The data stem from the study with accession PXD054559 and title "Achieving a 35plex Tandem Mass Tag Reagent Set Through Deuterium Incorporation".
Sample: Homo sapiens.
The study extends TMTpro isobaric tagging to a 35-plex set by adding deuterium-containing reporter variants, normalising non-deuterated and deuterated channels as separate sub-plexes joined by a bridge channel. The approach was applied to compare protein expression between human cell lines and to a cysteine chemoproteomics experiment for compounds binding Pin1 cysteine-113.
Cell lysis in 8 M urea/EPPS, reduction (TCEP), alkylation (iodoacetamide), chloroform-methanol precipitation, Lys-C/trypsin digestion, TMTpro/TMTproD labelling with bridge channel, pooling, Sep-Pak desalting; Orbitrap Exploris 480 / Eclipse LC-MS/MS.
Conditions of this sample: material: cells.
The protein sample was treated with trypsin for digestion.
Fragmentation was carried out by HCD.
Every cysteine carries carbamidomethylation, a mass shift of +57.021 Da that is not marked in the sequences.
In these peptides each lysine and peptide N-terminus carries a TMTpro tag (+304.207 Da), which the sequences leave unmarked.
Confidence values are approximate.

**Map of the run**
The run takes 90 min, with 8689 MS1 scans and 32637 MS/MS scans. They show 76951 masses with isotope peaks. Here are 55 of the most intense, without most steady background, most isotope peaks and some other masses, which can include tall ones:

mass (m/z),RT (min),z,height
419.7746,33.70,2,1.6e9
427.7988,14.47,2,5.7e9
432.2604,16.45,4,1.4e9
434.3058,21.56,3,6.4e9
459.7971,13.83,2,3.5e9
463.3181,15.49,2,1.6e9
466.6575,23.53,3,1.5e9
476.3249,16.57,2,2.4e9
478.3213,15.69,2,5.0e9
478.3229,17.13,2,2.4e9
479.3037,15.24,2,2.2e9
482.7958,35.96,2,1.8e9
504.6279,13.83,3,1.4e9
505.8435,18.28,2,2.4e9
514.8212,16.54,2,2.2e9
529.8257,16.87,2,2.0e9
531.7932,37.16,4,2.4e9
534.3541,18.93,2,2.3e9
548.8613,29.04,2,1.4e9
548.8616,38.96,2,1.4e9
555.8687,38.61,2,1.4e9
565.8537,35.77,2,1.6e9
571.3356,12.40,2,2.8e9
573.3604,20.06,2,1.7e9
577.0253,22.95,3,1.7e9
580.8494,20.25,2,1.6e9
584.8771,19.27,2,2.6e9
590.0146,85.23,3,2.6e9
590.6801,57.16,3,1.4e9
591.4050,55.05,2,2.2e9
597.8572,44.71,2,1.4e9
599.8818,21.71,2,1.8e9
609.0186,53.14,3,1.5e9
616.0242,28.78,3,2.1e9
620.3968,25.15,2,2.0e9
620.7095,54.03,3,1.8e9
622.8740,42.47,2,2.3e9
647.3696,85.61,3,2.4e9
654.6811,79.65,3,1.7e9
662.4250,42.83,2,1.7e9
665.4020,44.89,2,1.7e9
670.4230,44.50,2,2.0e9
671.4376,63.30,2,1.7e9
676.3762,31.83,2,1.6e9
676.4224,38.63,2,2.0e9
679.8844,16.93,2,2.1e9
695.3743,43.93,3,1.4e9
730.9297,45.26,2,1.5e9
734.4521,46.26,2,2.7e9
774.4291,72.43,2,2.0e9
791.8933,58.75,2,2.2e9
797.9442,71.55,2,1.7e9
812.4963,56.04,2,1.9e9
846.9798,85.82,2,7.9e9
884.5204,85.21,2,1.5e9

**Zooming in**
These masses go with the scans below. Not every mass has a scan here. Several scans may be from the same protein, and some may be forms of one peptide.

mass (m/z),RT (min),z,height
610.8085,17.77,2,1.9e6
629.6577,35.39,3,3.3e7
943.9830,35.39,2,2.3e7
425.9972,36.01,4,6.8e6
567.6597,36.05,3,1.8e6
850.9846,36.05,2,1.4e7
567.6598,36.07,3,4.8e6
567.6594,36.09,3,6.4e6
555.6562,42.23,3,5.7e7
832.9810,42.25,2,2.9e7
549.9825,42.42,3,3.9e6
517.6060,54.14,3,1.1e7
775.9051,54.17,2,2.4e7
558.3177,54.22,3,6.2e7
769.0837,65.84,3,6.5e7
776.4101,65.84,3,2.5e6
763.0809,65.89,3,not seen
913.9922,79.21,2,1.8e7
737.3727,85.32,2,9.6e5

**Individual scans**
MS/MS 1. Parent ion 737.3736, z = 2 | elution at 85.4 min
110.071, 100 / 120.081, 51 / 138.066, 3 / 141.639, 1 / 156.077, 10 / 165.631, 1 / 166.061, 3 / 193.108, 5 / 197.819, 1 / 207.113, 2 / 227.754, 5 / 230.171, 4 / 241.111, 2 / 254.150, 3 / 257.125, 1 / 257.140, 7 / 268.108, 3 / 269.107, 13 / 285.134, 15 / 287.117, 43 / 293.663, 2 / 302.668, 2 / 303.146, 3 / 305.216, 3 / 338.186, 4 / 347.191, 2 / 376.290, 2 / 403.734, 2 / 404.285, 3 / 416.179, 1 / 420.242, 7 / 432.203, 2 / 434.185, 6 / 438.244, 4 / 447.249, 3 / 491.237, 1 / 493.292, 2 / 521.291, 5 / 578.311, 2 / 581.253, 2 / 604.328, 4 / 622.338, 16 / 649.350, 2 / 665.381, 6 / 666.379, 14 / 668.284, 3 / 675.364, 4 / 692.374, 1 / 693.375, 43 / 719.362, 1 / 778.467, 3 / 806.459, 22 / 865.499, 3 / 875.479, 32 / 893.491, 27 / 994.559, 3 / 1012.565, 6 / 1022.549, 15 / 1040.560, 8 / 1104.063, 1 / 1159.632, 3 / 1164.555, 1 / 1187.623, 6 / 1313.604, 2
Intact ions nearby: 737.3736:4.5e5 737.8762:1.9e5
Interpreted peaks:
- 287.117: y2+
- 434.185: y3+
- 581.253: y4+
- 668.284: y5+
- 420.242: b1+
- 521.291: b2+
- 622.338: b3+
- 693.375: b4+
- 806.459: b5+
- 893.491: b6+
- 1040.560: b7+
- 1187.623: b8+
- 269.107: y2-H2O+
- 604.328: b3-H2O+
- 675.364: b4-H2O+
- 875.479: b6-H2O+
- 1022.549: b7-H2O+
- 493.292: a2+
- 665.381: a4+
- 778.467: a5+
- 865.499: a6+
- 1012.565: a7+
- 1159.632: a8+
- 257.140: int(FH-CO)
- 285.134: int(FH)
- 432.203: int(FFH)
- 110.071: Imm-H
- 120.081: Imm-F
- 305.216: cleaved tag
Best hit: DTTALSFFHM
Match confidence: firm, 99%
Protein: Leucine-rich PPR motif-containing protein, mitochondrial (LRPPRC, P42704)

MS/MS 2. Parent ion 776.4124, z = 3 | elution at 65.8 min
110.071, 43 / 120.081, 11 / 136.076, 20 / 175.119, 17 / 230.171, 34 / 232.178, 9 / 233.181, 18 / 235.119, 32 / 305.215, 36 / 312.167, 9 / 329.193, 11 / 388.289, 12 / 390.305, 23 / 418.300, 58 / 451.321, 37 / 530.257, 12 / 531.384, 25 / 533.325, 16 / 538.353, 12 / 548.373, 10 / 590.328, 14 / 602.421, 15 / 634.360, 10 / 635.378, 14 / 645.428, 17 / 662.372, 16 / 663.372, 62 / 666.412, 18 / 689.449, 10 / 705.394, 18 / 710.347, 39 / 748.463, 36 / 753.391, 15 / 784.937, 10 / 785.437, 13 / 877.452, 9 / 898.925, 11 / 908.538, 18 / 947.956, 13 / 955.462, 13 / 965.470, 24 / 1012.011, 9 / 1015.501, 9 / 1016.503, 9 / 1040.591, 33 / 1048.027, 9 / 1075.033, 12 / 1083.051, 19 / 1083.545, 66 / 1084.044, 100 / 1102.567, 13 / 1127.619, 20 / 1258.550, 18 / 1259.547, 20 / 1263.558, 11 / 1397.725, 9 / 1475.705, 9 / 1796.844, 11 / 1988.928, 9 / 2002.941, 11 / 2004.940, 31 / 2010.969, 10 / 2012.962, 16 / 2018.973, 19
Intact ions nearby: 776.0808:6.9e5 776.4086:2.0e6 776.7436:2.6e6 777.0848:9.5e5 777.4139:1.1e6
Interpreted peaks:
- 451.321: y1+
- 538.353: y2+
- 666.412: y4+
- 1102.567: y8+
- 1475.705: y11+
- 1796.844: y14+
- 898.925: y14++
- 955.462: y15++
- 418.300: b1+
- 531.384: b2+
- 602.421: b3+
- 689.449: b4+
- 390.305: a1+
- 136.076: Imm-Y
- 305.215: cleaved tag
Best hit: LIASYCNVGDIEGASK, carrying a sodium ion in place of a proton (+21.982 Da) at an undetermined site
Match confidence: good, 90%
Protein: Leucine-rich PPR motif-containing protein, mitochondrial (LRPPRC, P42704)

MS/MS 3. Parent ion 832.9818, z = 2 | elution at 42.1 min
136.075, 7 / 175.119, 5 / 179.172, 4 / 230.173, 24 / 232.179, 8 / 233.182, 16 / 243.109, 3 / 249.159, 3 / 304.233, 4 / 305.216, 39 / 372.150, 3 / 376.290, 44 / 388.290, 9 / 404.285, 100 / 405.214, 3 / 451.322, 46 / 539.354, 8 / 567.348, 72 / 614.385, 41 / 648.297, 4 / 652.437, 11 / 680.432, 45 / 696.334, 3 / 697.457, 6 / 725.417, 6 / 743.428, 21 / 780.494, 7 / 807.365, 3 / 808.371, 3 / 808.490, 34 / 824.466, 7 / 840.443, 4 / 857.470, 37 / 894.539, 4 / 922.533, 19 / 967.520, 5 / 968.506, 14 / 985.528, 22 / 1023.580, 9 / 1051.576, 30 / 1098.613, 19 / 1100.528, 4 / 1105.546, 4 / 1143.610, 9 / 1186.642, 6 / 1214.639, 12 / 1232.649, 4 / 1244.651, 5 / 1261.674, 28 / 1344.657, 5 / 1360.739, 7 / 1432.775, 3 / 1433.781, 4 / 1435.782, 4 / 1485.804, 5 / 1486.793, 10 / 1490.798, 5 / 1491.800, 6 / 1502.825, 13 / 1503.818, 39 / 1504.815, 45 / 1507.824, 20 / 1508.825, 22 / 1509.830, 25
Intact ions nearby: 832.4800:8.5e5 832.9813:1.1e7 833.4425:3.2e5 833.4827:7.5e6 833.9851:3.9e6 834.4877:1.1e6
Interpreted peaks:
- 451.322: y1+
- 614.385: y2+
- 743.428: y3+
- 857.470: y4+
- 985.528: y5+
- 1098.613: y6+
- 1261.674: y7+
- 404.285: b1+
- 567.348: b2+
- 680.432: b3+
- 808.490: b4+
- 922.533: b5+
- 1051.576: b6+
- 1214.639: b7+
- 725.417: y3-H2O+
- 840.443: y4-NH3+
- 967.520: y5-H2O+
- 968.506: y5-NH3+
- 1244.651: y7-NH3+
- 376.290: a1+
- 539.354: a2+
- 652.437: a3+
- 780.494: a4+
- 894.539: a5+
- 1023.580: a6+
- 1186.642: a7+
- 824.466: prec-NH3++
- 243.109: int(QN)
- 372.150: int(QNE)
- 405.214: int(YLQ)
- 136.075: Imm-Y
- 305.216: cleaved tag
Best hit: VYLQNEYK
Match confidence: firm, 99%
Protein: Leucine-rich PPR motif-containing protein, mitochondrial (LRPPRC, P42704)

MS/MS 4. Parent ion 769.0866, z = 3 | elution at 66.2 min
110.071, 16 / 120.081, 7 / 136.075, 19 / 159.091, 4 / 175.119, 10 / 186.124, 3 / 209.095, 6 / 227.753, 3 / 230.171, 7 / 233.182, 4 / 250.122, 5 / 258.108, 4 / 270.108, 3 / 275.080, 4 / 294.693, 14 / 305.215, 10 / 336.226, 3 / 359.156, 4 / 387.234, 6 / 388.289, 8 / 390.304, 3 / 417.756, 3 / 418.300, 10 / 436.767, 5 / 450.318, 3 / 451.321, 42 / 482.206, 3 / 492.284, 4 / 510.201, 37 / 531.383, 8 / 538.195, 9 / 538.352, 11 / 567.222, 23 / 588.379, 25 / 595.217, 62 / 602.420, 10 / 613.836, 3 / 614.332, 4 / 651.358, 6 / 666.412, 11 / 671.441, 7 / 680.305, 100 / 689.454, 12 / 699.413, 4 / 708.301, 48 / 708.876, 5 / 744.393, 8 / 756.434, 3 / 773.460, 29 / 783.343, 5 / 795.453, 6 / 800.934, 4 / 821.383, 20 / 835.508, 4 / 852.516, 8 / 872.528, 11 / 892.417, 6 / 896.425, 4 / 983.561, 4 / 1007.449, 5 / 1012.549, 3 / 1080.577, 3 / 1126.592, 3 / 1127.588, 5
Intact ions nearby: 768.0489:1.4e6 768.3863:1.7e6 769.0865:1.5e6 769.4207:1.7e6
Relative to scan 2, this peptide measures about 21.98 Da lighter. The peaks in common include that scan's b1+, b2+, b3+, b4+, y1+, y2+ and y4+.
Interpreted peaks:
- 451.321: y1+
- 538.352: y2+
- 666.412: y4+
- 795.453: y5+
- 418.300: b1+
- 531.383: b2+
- 602.420: b3+
- 689.454: b4+
- 852.516: b5+
- 1012.549: b6+
- 1126.592: b7+
- 671.441: b4-H2O+
- 390.304: a1+
- 258.108: int(EGA)
- 136.075: Imm-Y
- 305.215: cleaved tag
Best hit: LIASYCNVGDIEGASK
Match confidence: firm, 99%
Protein: Leucine-rich PPR motif-containing protein, mitochondrial (LRPPRC, P42704)

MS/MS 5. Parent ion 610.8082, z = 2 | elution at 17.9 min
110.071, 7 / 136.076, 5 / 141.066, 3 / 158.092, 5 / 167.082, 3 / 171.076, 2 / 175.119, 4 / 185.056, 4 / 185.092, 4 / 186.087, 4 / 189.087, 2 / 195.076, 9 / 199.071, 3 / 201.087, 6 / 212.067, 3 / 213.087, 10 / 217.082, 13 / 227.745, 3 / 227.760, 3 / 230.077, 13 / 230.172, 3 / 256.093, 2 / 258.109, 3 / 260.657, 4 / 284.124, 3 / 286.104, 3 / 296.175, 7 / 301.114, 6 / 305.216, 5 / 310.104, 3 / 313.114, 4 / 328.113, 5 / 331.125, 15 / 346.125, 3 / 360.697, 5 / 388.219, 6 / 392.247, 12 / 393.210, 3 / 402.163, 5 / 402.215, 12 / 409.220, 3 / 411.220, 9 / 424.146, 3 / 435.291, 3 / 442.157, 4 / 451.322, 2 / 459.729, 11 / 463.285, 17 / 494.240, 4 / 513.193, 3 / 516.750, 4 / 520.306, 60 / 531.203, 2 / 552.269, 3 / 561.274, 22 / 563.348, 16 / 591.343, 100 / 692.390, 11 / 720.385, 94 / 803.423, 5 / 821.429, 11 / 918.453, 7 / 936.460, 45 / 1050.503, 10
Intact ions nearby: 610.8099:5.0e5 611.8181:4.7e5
Interpreted peaks: none
Best hit: no peptide assigned

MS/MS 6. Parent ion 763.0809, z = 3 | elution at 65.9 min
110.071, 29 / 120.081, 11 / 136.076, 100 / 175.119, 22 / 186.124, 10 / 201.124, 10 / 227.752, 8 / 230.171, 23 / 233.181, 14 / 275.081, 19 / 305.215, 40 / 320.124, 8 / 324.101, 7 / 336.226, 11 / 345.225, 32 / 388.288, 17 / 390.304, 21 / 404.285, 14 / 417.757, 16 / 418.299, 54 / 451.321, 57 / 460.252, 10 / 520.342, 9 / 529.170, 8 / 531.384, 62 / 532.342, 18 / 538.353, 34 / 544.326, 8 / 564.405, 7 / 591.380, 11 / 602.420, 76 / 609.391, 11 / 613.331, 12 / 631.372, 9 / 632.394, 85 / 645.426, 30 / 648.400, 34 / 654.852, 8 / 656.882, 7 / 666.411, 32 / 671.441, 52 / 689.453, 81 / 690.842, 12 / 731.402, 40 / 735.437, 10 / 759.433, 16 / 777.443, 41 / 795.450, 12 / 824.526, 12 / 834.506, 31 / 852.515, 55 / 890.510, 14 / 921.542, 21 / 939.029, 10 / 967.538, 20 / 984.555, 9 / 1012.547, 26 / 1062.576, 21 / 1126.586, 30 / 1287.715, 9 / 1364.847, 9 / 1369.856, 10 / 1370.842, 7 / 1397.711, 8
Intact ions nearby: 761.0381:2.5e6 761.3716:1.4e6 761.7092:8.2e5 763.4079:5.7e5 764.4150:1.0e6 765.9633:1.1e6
Against scan 4, the neutral mass is about 18.02 Da lighter. Recurring here: that scan's b3+, b4+, b5+, b6+, b7+, y1+, y2+ and y4+. Moved by the same mass: scan 4's y5+ to 777.443.
Interpreted peaks:
- 451.321: y1+
- 538.353: y2+
- 609.391: y3+
- 666.411: y4+
- 777.443: y5+
- 1062.576: y8+
- 418.299: b1+
- 531.384: b2+
- 602.420: b3+
- 689.453: b4+
- 852.515: b5+
- 1012.547: b6+
- 1126.586: b7+
- 1397.711: b10+
- 520.342: y2-H2O+
- 591.380: y3-H2O+
- 648.400: y4-H2O+
- 759.433: y5-H2O+
- 671.441: b4-H2O+
- 834.506: b5-H2O+
- 390.304: a1+
- 824.526: a5+
- 984.555: a6+
- 275.081: int(CN)
- 324.101: int(YC)
- 136.076: Imm-Y
- 305.215: cleaved tag
Best hit: LIASYCNVGDIE[Dehydrated]GASK
Match confidence: good, 85%
Protein: Leucine-rich PPR motif-containing protein, mitochondrial (LRPPRC, P42704)

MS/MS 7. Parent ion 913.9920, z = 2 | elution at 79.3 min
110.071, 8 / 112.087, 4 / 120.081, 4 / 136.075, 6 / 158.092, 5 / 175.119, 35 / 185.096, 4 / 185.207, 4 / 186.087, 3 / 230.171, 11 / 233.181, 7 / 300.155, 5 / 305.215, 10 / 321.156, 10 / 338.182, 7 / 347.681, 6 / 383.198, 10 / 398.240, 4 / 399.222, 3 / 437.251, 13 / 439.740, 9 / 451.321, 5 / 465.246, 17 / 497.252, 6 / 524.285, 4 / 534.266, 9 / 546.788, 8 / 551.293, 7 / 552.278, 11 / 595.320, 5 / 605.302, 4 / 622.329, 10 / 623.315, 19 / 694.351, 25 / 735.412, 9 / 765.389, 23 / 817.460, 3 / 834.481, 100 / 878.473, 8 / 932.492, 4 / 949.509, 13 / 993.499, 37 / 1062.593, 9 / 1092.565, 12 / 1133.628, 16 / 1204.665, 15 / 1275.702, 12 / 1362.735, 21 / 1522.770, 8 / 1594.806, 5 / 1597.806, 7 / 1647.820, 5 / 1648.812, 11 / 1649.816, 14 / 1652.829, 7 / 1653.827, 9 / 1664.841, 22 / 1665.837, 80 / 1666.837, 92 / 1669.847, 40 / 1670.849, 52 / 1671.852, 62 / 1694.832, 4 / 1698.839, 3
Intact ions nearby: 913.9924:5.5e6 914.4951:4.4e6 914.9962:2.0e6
Interpreted peaks:
- 175.119: y1+
- 338.182: y2+
- 437.251: y3+
- 551.293: y4+
- 622.329: y5+
- 735.412: y6+
- 834.481: y7+
- 949.509: y8+
- 1062.593: y9+
- 1133.628: y10+
- 1204.665: y11+
- 1275.702: y12+
- 1362.735: y13+
- 465.246: b1+
- 552.278: b2+
- 623.315: b3+
- 694.351: b4+
- 765.389: b5+
- 878.473: b6+
- 993.499: b7+
- 1092.565: b8+
- 158.092: y1-NH3+
- 321.156: y2-NH3+
- 817.460: y7-NH3+
- 932.492: y8-NH3+
- 534.266: b2-H2O+
- 605.302: b3-H2O+
- 524.285: a2+
- 595.320: a3+
- 186.087: int(AN)
- 300.155: int(ALD)
- 398.240: int(VLAN)
- 399.222: int(ALDV)
- 112.087: Imm-R-NH3
- 136.075: Imm-Y
- 305.215: cleaved tag
Best hit: CSAAALDVLANVYR
Match confidence: firm, 99%
Protein: Transportin-1 (TNPO1, Q92973)

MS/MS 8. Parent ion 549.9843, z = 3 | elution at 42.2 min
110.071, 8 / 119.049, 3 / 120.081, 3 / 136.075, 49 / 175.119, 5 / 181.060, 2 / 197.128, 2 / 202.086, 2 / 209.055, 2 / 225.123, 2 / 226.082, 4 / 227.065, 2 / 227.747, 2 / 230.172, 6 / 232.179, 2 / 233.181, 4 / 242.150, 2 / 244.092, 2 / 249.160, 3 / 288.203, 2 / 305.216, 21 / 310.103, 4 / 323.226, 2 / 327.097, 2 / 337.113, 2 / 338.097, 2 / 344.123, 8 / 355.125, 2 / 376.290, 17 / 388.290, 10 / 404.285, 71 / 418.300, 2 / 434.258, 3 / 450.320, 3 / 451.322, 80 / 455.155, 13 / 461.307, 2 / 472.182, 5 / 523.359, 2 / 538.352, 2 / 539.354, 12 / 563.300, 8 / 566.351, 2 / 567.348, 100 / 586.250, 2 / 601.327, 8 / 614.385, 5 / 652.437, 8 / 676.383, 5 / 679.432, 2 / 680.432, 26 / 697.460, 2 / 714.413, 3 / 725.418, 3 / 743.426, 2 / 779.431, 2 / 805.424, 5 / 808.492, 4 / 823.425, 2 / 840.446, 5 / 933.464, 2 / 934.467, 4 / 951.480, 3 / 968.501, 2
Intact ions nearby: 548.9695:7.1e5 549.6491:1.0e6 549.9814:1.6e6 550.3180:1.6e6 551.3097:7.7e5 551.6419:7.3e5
Against scan 3, this peptide measures about 17.02 Da lighter. Recurring here: scan 3's b1+, b2+, b3+, b4+, y1+, y2+ and y3+. Moved by the same mass: that scan's y4+ to 840.446, y5+ to 968.501.
Interpreted peaks:
- 451.322: y1+
- 614.385: y2+
- 743.426: y3+
- 840.446: y4+
- 968.501: y5+
- 404.285: b1+
- 567.348: b2+
- 680.432: b3+
- 808.492: b4+
- 725.418: y3-H2O+
- 823.425: y4-NH3+
- 951.480: y5-NH3+
- 376.290: a1+
- 539.354: a2+
- 652.437: a3+
- 209.055: int(N[Ammonia-loss]E-H2O)
- 226.082: int(QN[Ammonia-loss])
- 227.065: int(N[Ammonia-loss]E)
- 242.150: int(LQ)
- 337.113: int(QN[Ammonia-loss]E-H2O)
- 355.125: int(QN[Ammonia-loss]E)
- 136.075: Imm-Y
- 305.216: cleaved tag
Best hit: VYLQN[Ammonia-loss]EYK
Match confidence: good, 90%
Protein: Leucine-rich PPR motif-containing protein, mitochondrial (LRPPRC, P42704)

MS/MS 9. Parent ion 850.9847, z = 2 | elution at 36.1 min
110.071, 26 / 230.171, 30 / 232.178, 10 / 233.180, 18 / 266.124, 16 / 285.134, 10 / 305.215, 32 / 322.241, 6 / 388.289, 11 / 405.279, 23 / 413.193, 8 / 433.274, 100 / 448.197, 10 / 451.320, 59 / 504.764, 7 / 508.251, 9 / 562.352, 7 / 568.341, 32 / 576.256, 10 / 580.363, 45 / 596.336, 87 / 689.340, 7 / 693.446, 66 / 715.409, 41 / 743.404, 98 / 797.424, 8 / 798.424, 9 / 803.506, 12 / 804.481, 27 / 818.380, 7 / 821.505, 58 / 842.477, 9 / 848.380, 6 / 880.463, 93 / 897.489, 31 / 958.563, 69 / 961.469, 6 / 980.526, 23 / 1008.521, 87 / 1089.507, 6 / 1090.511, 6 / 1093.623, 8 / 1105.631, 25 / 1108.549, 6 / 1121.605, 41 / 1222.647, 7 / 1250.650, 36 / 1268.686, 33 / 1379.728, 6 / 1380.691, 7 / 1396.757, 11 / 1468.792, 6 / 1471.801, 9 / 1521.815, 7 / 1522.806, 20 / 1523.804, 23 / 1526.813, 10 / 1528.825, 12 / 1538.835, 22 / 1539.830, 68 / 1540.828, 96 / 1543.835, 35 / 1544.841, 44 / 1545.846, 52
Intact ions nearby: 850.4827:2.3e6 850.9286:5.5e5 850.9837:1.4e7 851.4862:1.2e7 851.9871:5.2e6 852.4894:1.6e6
Interpreted peaks:
- 451.320: y1+
- 580.363: y2+
- 693.446: y3+
- 821.505: y4+
- 958.563: y5+
- 1105.631: y6+
- 1268.686: y7+
- 433.274: b1+
- 596.336: b2+
- 743.404: b3+
- 880.463: b4+
- 1008.521: b5+
- 504.764: b5++
- 1121.605: b6+
- 1250.650: b7+
- 562.352: y2-H2O+
- 804.481: y4-NH3+
- 405.279: a1+
- 568.341: a2+
- 715.409: a3+
- 980.526: a5+
- 1222.647: a7+
- 842.477: prec-NH3++
- 266.124: int(HQ)
- 285.134: int(FH)
- 413.193: int(FHQ)
- 448.197: int(YFH)
- 508.251: int(HQLE)
- 576.256: int(YFHQ)
- 110.071: Imm-H
- 305.215: cleaved tag
Best hit: QYFHQLEK
Match confidence: firm, 99%
Protein: Leucine-rich PPR motif-containing protein, mitochondrial (LRPPRC, P42704)

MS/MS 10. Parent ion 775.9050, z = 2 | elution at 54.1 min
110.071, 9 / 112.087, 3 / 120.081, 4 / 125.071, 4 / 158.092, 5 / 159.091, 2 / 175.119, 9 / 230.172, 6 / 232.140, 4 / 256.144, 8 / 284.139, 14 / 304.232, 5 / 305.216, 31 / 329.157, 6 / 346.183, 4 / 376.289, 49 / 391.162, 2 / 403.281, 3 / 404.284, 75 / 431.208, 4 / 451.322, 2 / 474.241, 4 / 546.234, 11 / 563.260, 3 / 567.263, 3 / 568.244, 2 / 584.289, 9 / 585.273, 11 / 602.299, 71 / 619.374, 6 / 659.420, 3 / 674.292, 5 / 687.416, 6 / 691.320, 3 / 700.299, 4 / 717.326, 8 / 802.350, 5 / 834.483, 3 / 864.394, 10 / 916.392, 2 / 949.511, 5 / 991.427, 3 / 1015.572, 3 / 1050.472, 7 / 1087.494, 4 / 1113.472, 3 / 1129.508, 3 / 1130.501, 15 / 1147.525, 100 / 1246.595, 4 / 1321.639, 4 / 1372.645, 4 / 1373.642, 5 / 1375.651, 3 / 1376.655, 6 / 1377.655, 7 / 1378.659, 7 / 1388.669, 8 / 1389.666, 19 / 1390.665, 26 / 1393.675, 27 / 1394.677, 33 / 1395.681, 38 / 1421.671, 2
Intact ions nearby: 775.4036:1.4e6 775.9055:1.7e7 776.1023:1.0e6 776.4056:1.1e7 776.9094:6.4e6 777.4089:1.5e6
Interpreted peaks:
- 175.119: y1+
- 232.140: y2+
- 346.183: y3+
- 474.241: y4+
- 602.299: y5+
- 717.326: y6+
- 864.394: y7+
- 1050.472: y8+
- 1147.525: y9+
- 404.284: b1+
- 687.416: b3+
- 834.483: b4+
- 949.511: b5+
- 158.092: y1-NH3+
- 329.157: y3-NH3+
- 585.273: y5-NH3+
- 700.299: y6-NH3+
- 1129.508: y9-H2O+
- 1130.501: y9-NH3+
- 376.289: a1+
- 659.420: a3+
- 256.144: int(PW-CO)
- 284.139: int(PW)
- 391.162: int(FDQ)
- 431.208: int(PWF)
- 546.234: int(PWFD)
- 674.292: int(PWFDQ)
- 802.350: int(PWFDQQ)
- 112.087: Imm-R-NH3
- 120.081: Imm-F
- 159.091: Imm-W
- 305.216: cleaved tag
Best hit: VPWFDQQNGR
Match confidence: firm, 99%
Protein: Histone H1.10 (H1-10, Q92522)

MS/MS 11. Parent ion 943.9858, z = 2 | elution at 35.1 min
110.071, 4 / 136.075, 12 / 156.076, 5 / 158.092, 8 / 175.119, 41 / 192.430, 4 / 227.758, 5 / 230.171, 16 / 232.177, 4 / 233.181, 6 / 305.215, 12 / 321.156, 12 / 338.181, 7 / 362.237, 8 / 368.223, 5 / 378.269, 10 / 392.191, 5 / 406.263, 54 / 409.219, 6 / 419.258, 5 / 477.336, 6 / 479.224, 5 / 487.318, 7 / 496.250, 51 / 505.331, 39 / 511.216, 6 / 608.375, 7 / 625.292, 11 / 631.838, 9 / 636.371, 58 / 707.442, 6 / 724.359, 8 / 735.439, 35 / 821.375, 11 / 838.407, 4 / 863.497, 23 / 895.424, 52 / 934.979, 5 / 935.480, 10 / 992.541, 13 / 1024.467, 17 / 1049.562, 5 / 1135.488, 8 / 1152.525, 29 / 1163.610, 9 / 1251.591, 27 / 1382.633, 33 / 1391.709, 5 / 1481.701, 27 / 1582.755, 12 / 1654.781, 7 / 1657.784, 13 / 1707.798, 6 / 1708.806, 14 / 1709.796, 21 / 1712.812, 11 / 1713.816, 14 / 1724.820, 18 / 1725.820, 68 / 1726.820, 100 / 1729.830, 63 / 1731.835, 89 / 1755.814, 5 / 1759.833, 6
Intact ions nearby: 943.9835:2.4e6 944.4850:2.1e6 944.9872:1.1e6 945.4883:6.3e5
Interpreted peaks:
- 175.119: y1+
- 338.181: y2+
- 409.219: y3+
- 496.250: y4+
- 625.292: y5+
- 724.359: y6+
- 838.407: y7+
- 895.424: y8+
- 1024.467: y9+
- 1152.525: y10+
- 1251.591: y11+
- 1382.633: y12+
- 1481.701: y13+
- 406.263: b1+
- 505.331: b2+
- 636.371: b3+
- 735.439: b4+
- 863.497: b5+
- 992.541: b6+
- 1049.562: b7+
- 1163.610: b8+
- 1391.709: b10+
- 158.092: y1-NH3+
- 321.156: y2-NH3+
- 392.191: y3-NH3+
- 479.224: y4-NH3+
- 821.375: y7-NH3+
- 1135.488: y10-NH3+
- 487.318: b2-H2O+
- 378.269: a1+
- 477.336: a2+
- 608.375: a3+
- 707.442: a4+
- 934.979: prec-H2O++
- 136.075: Imm-Y
- 305.215: cleaved tag
- 935.480: prec-H2O++ 13C
Best hit: TVMVQEGNVESAYR
Match confidence: firm, 99%
Protein: Small ribosomal subunit protein bS21m (MRPS21, P82921)

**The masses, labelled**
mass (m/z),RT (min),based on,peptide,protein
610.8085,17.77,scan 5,not assigned,-
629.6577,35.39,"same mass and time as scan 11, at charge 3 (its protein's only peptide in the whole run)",TVMVQEGNVESAYR,MRPS21 (rests on one peptide)
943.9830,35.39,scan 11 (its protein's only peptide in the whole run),TVMVQEGNVESAYR,MRPS21 (rests on one peptide)
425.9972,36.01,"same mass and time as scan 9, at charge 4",QYFHQLEK,LRPPRC
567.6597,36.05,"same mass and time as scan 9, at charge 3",QYFHQLEK,LRPPRC
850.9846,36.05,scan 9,QYFHQLEK,LRPPRC
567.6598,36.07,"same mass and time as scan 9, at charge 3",QYFHQLEK,LRPPRC
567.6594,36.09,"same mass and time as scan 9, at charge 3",QYFHQLEK,LRPPRC
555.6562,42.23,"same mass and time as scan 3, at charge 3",VYLQNEYK,LRPPRC
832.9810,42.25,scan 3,VYLQNEYK,LRPPRC
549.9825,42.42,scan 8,VYLQN[Ammonia-loss]EYK,LRPPRC
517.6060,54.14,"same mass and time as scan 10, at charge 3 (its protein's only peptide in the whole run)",VPWFDQQNGR,H1-10 (rests on one peptide)
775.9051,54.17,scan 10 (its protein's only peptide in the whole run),VPWFDQQNGR,H1-10 (rests on one peptide)
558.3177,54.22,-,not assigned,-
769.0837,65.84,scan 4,LIASYCNVGDIEGASK,LRPPRC
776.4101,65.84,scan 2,LIASYCNVGDIEGASK with a sodium ion in place of a proton (+21.982 Da); the site is not settled,LRPPRC
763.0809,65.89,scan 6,LIASYCNVGDIE[Dehydrated]GASK,LRPPRC
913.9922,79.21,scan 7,CSAAALDVLANVYR,TNPO1
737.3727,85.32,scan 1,DTTALSFFHM,LRPPRC

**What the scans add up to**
- Scans 1, 2, 3, 4, 6, 8 and 9: 4 peptides of Leucine-rich PPR motif-containing protein, mitochondrial (LRPPRC, P42704). These scans cover residues 171-178, 203-218, 606-613 and 783-792 of its 1394 residues.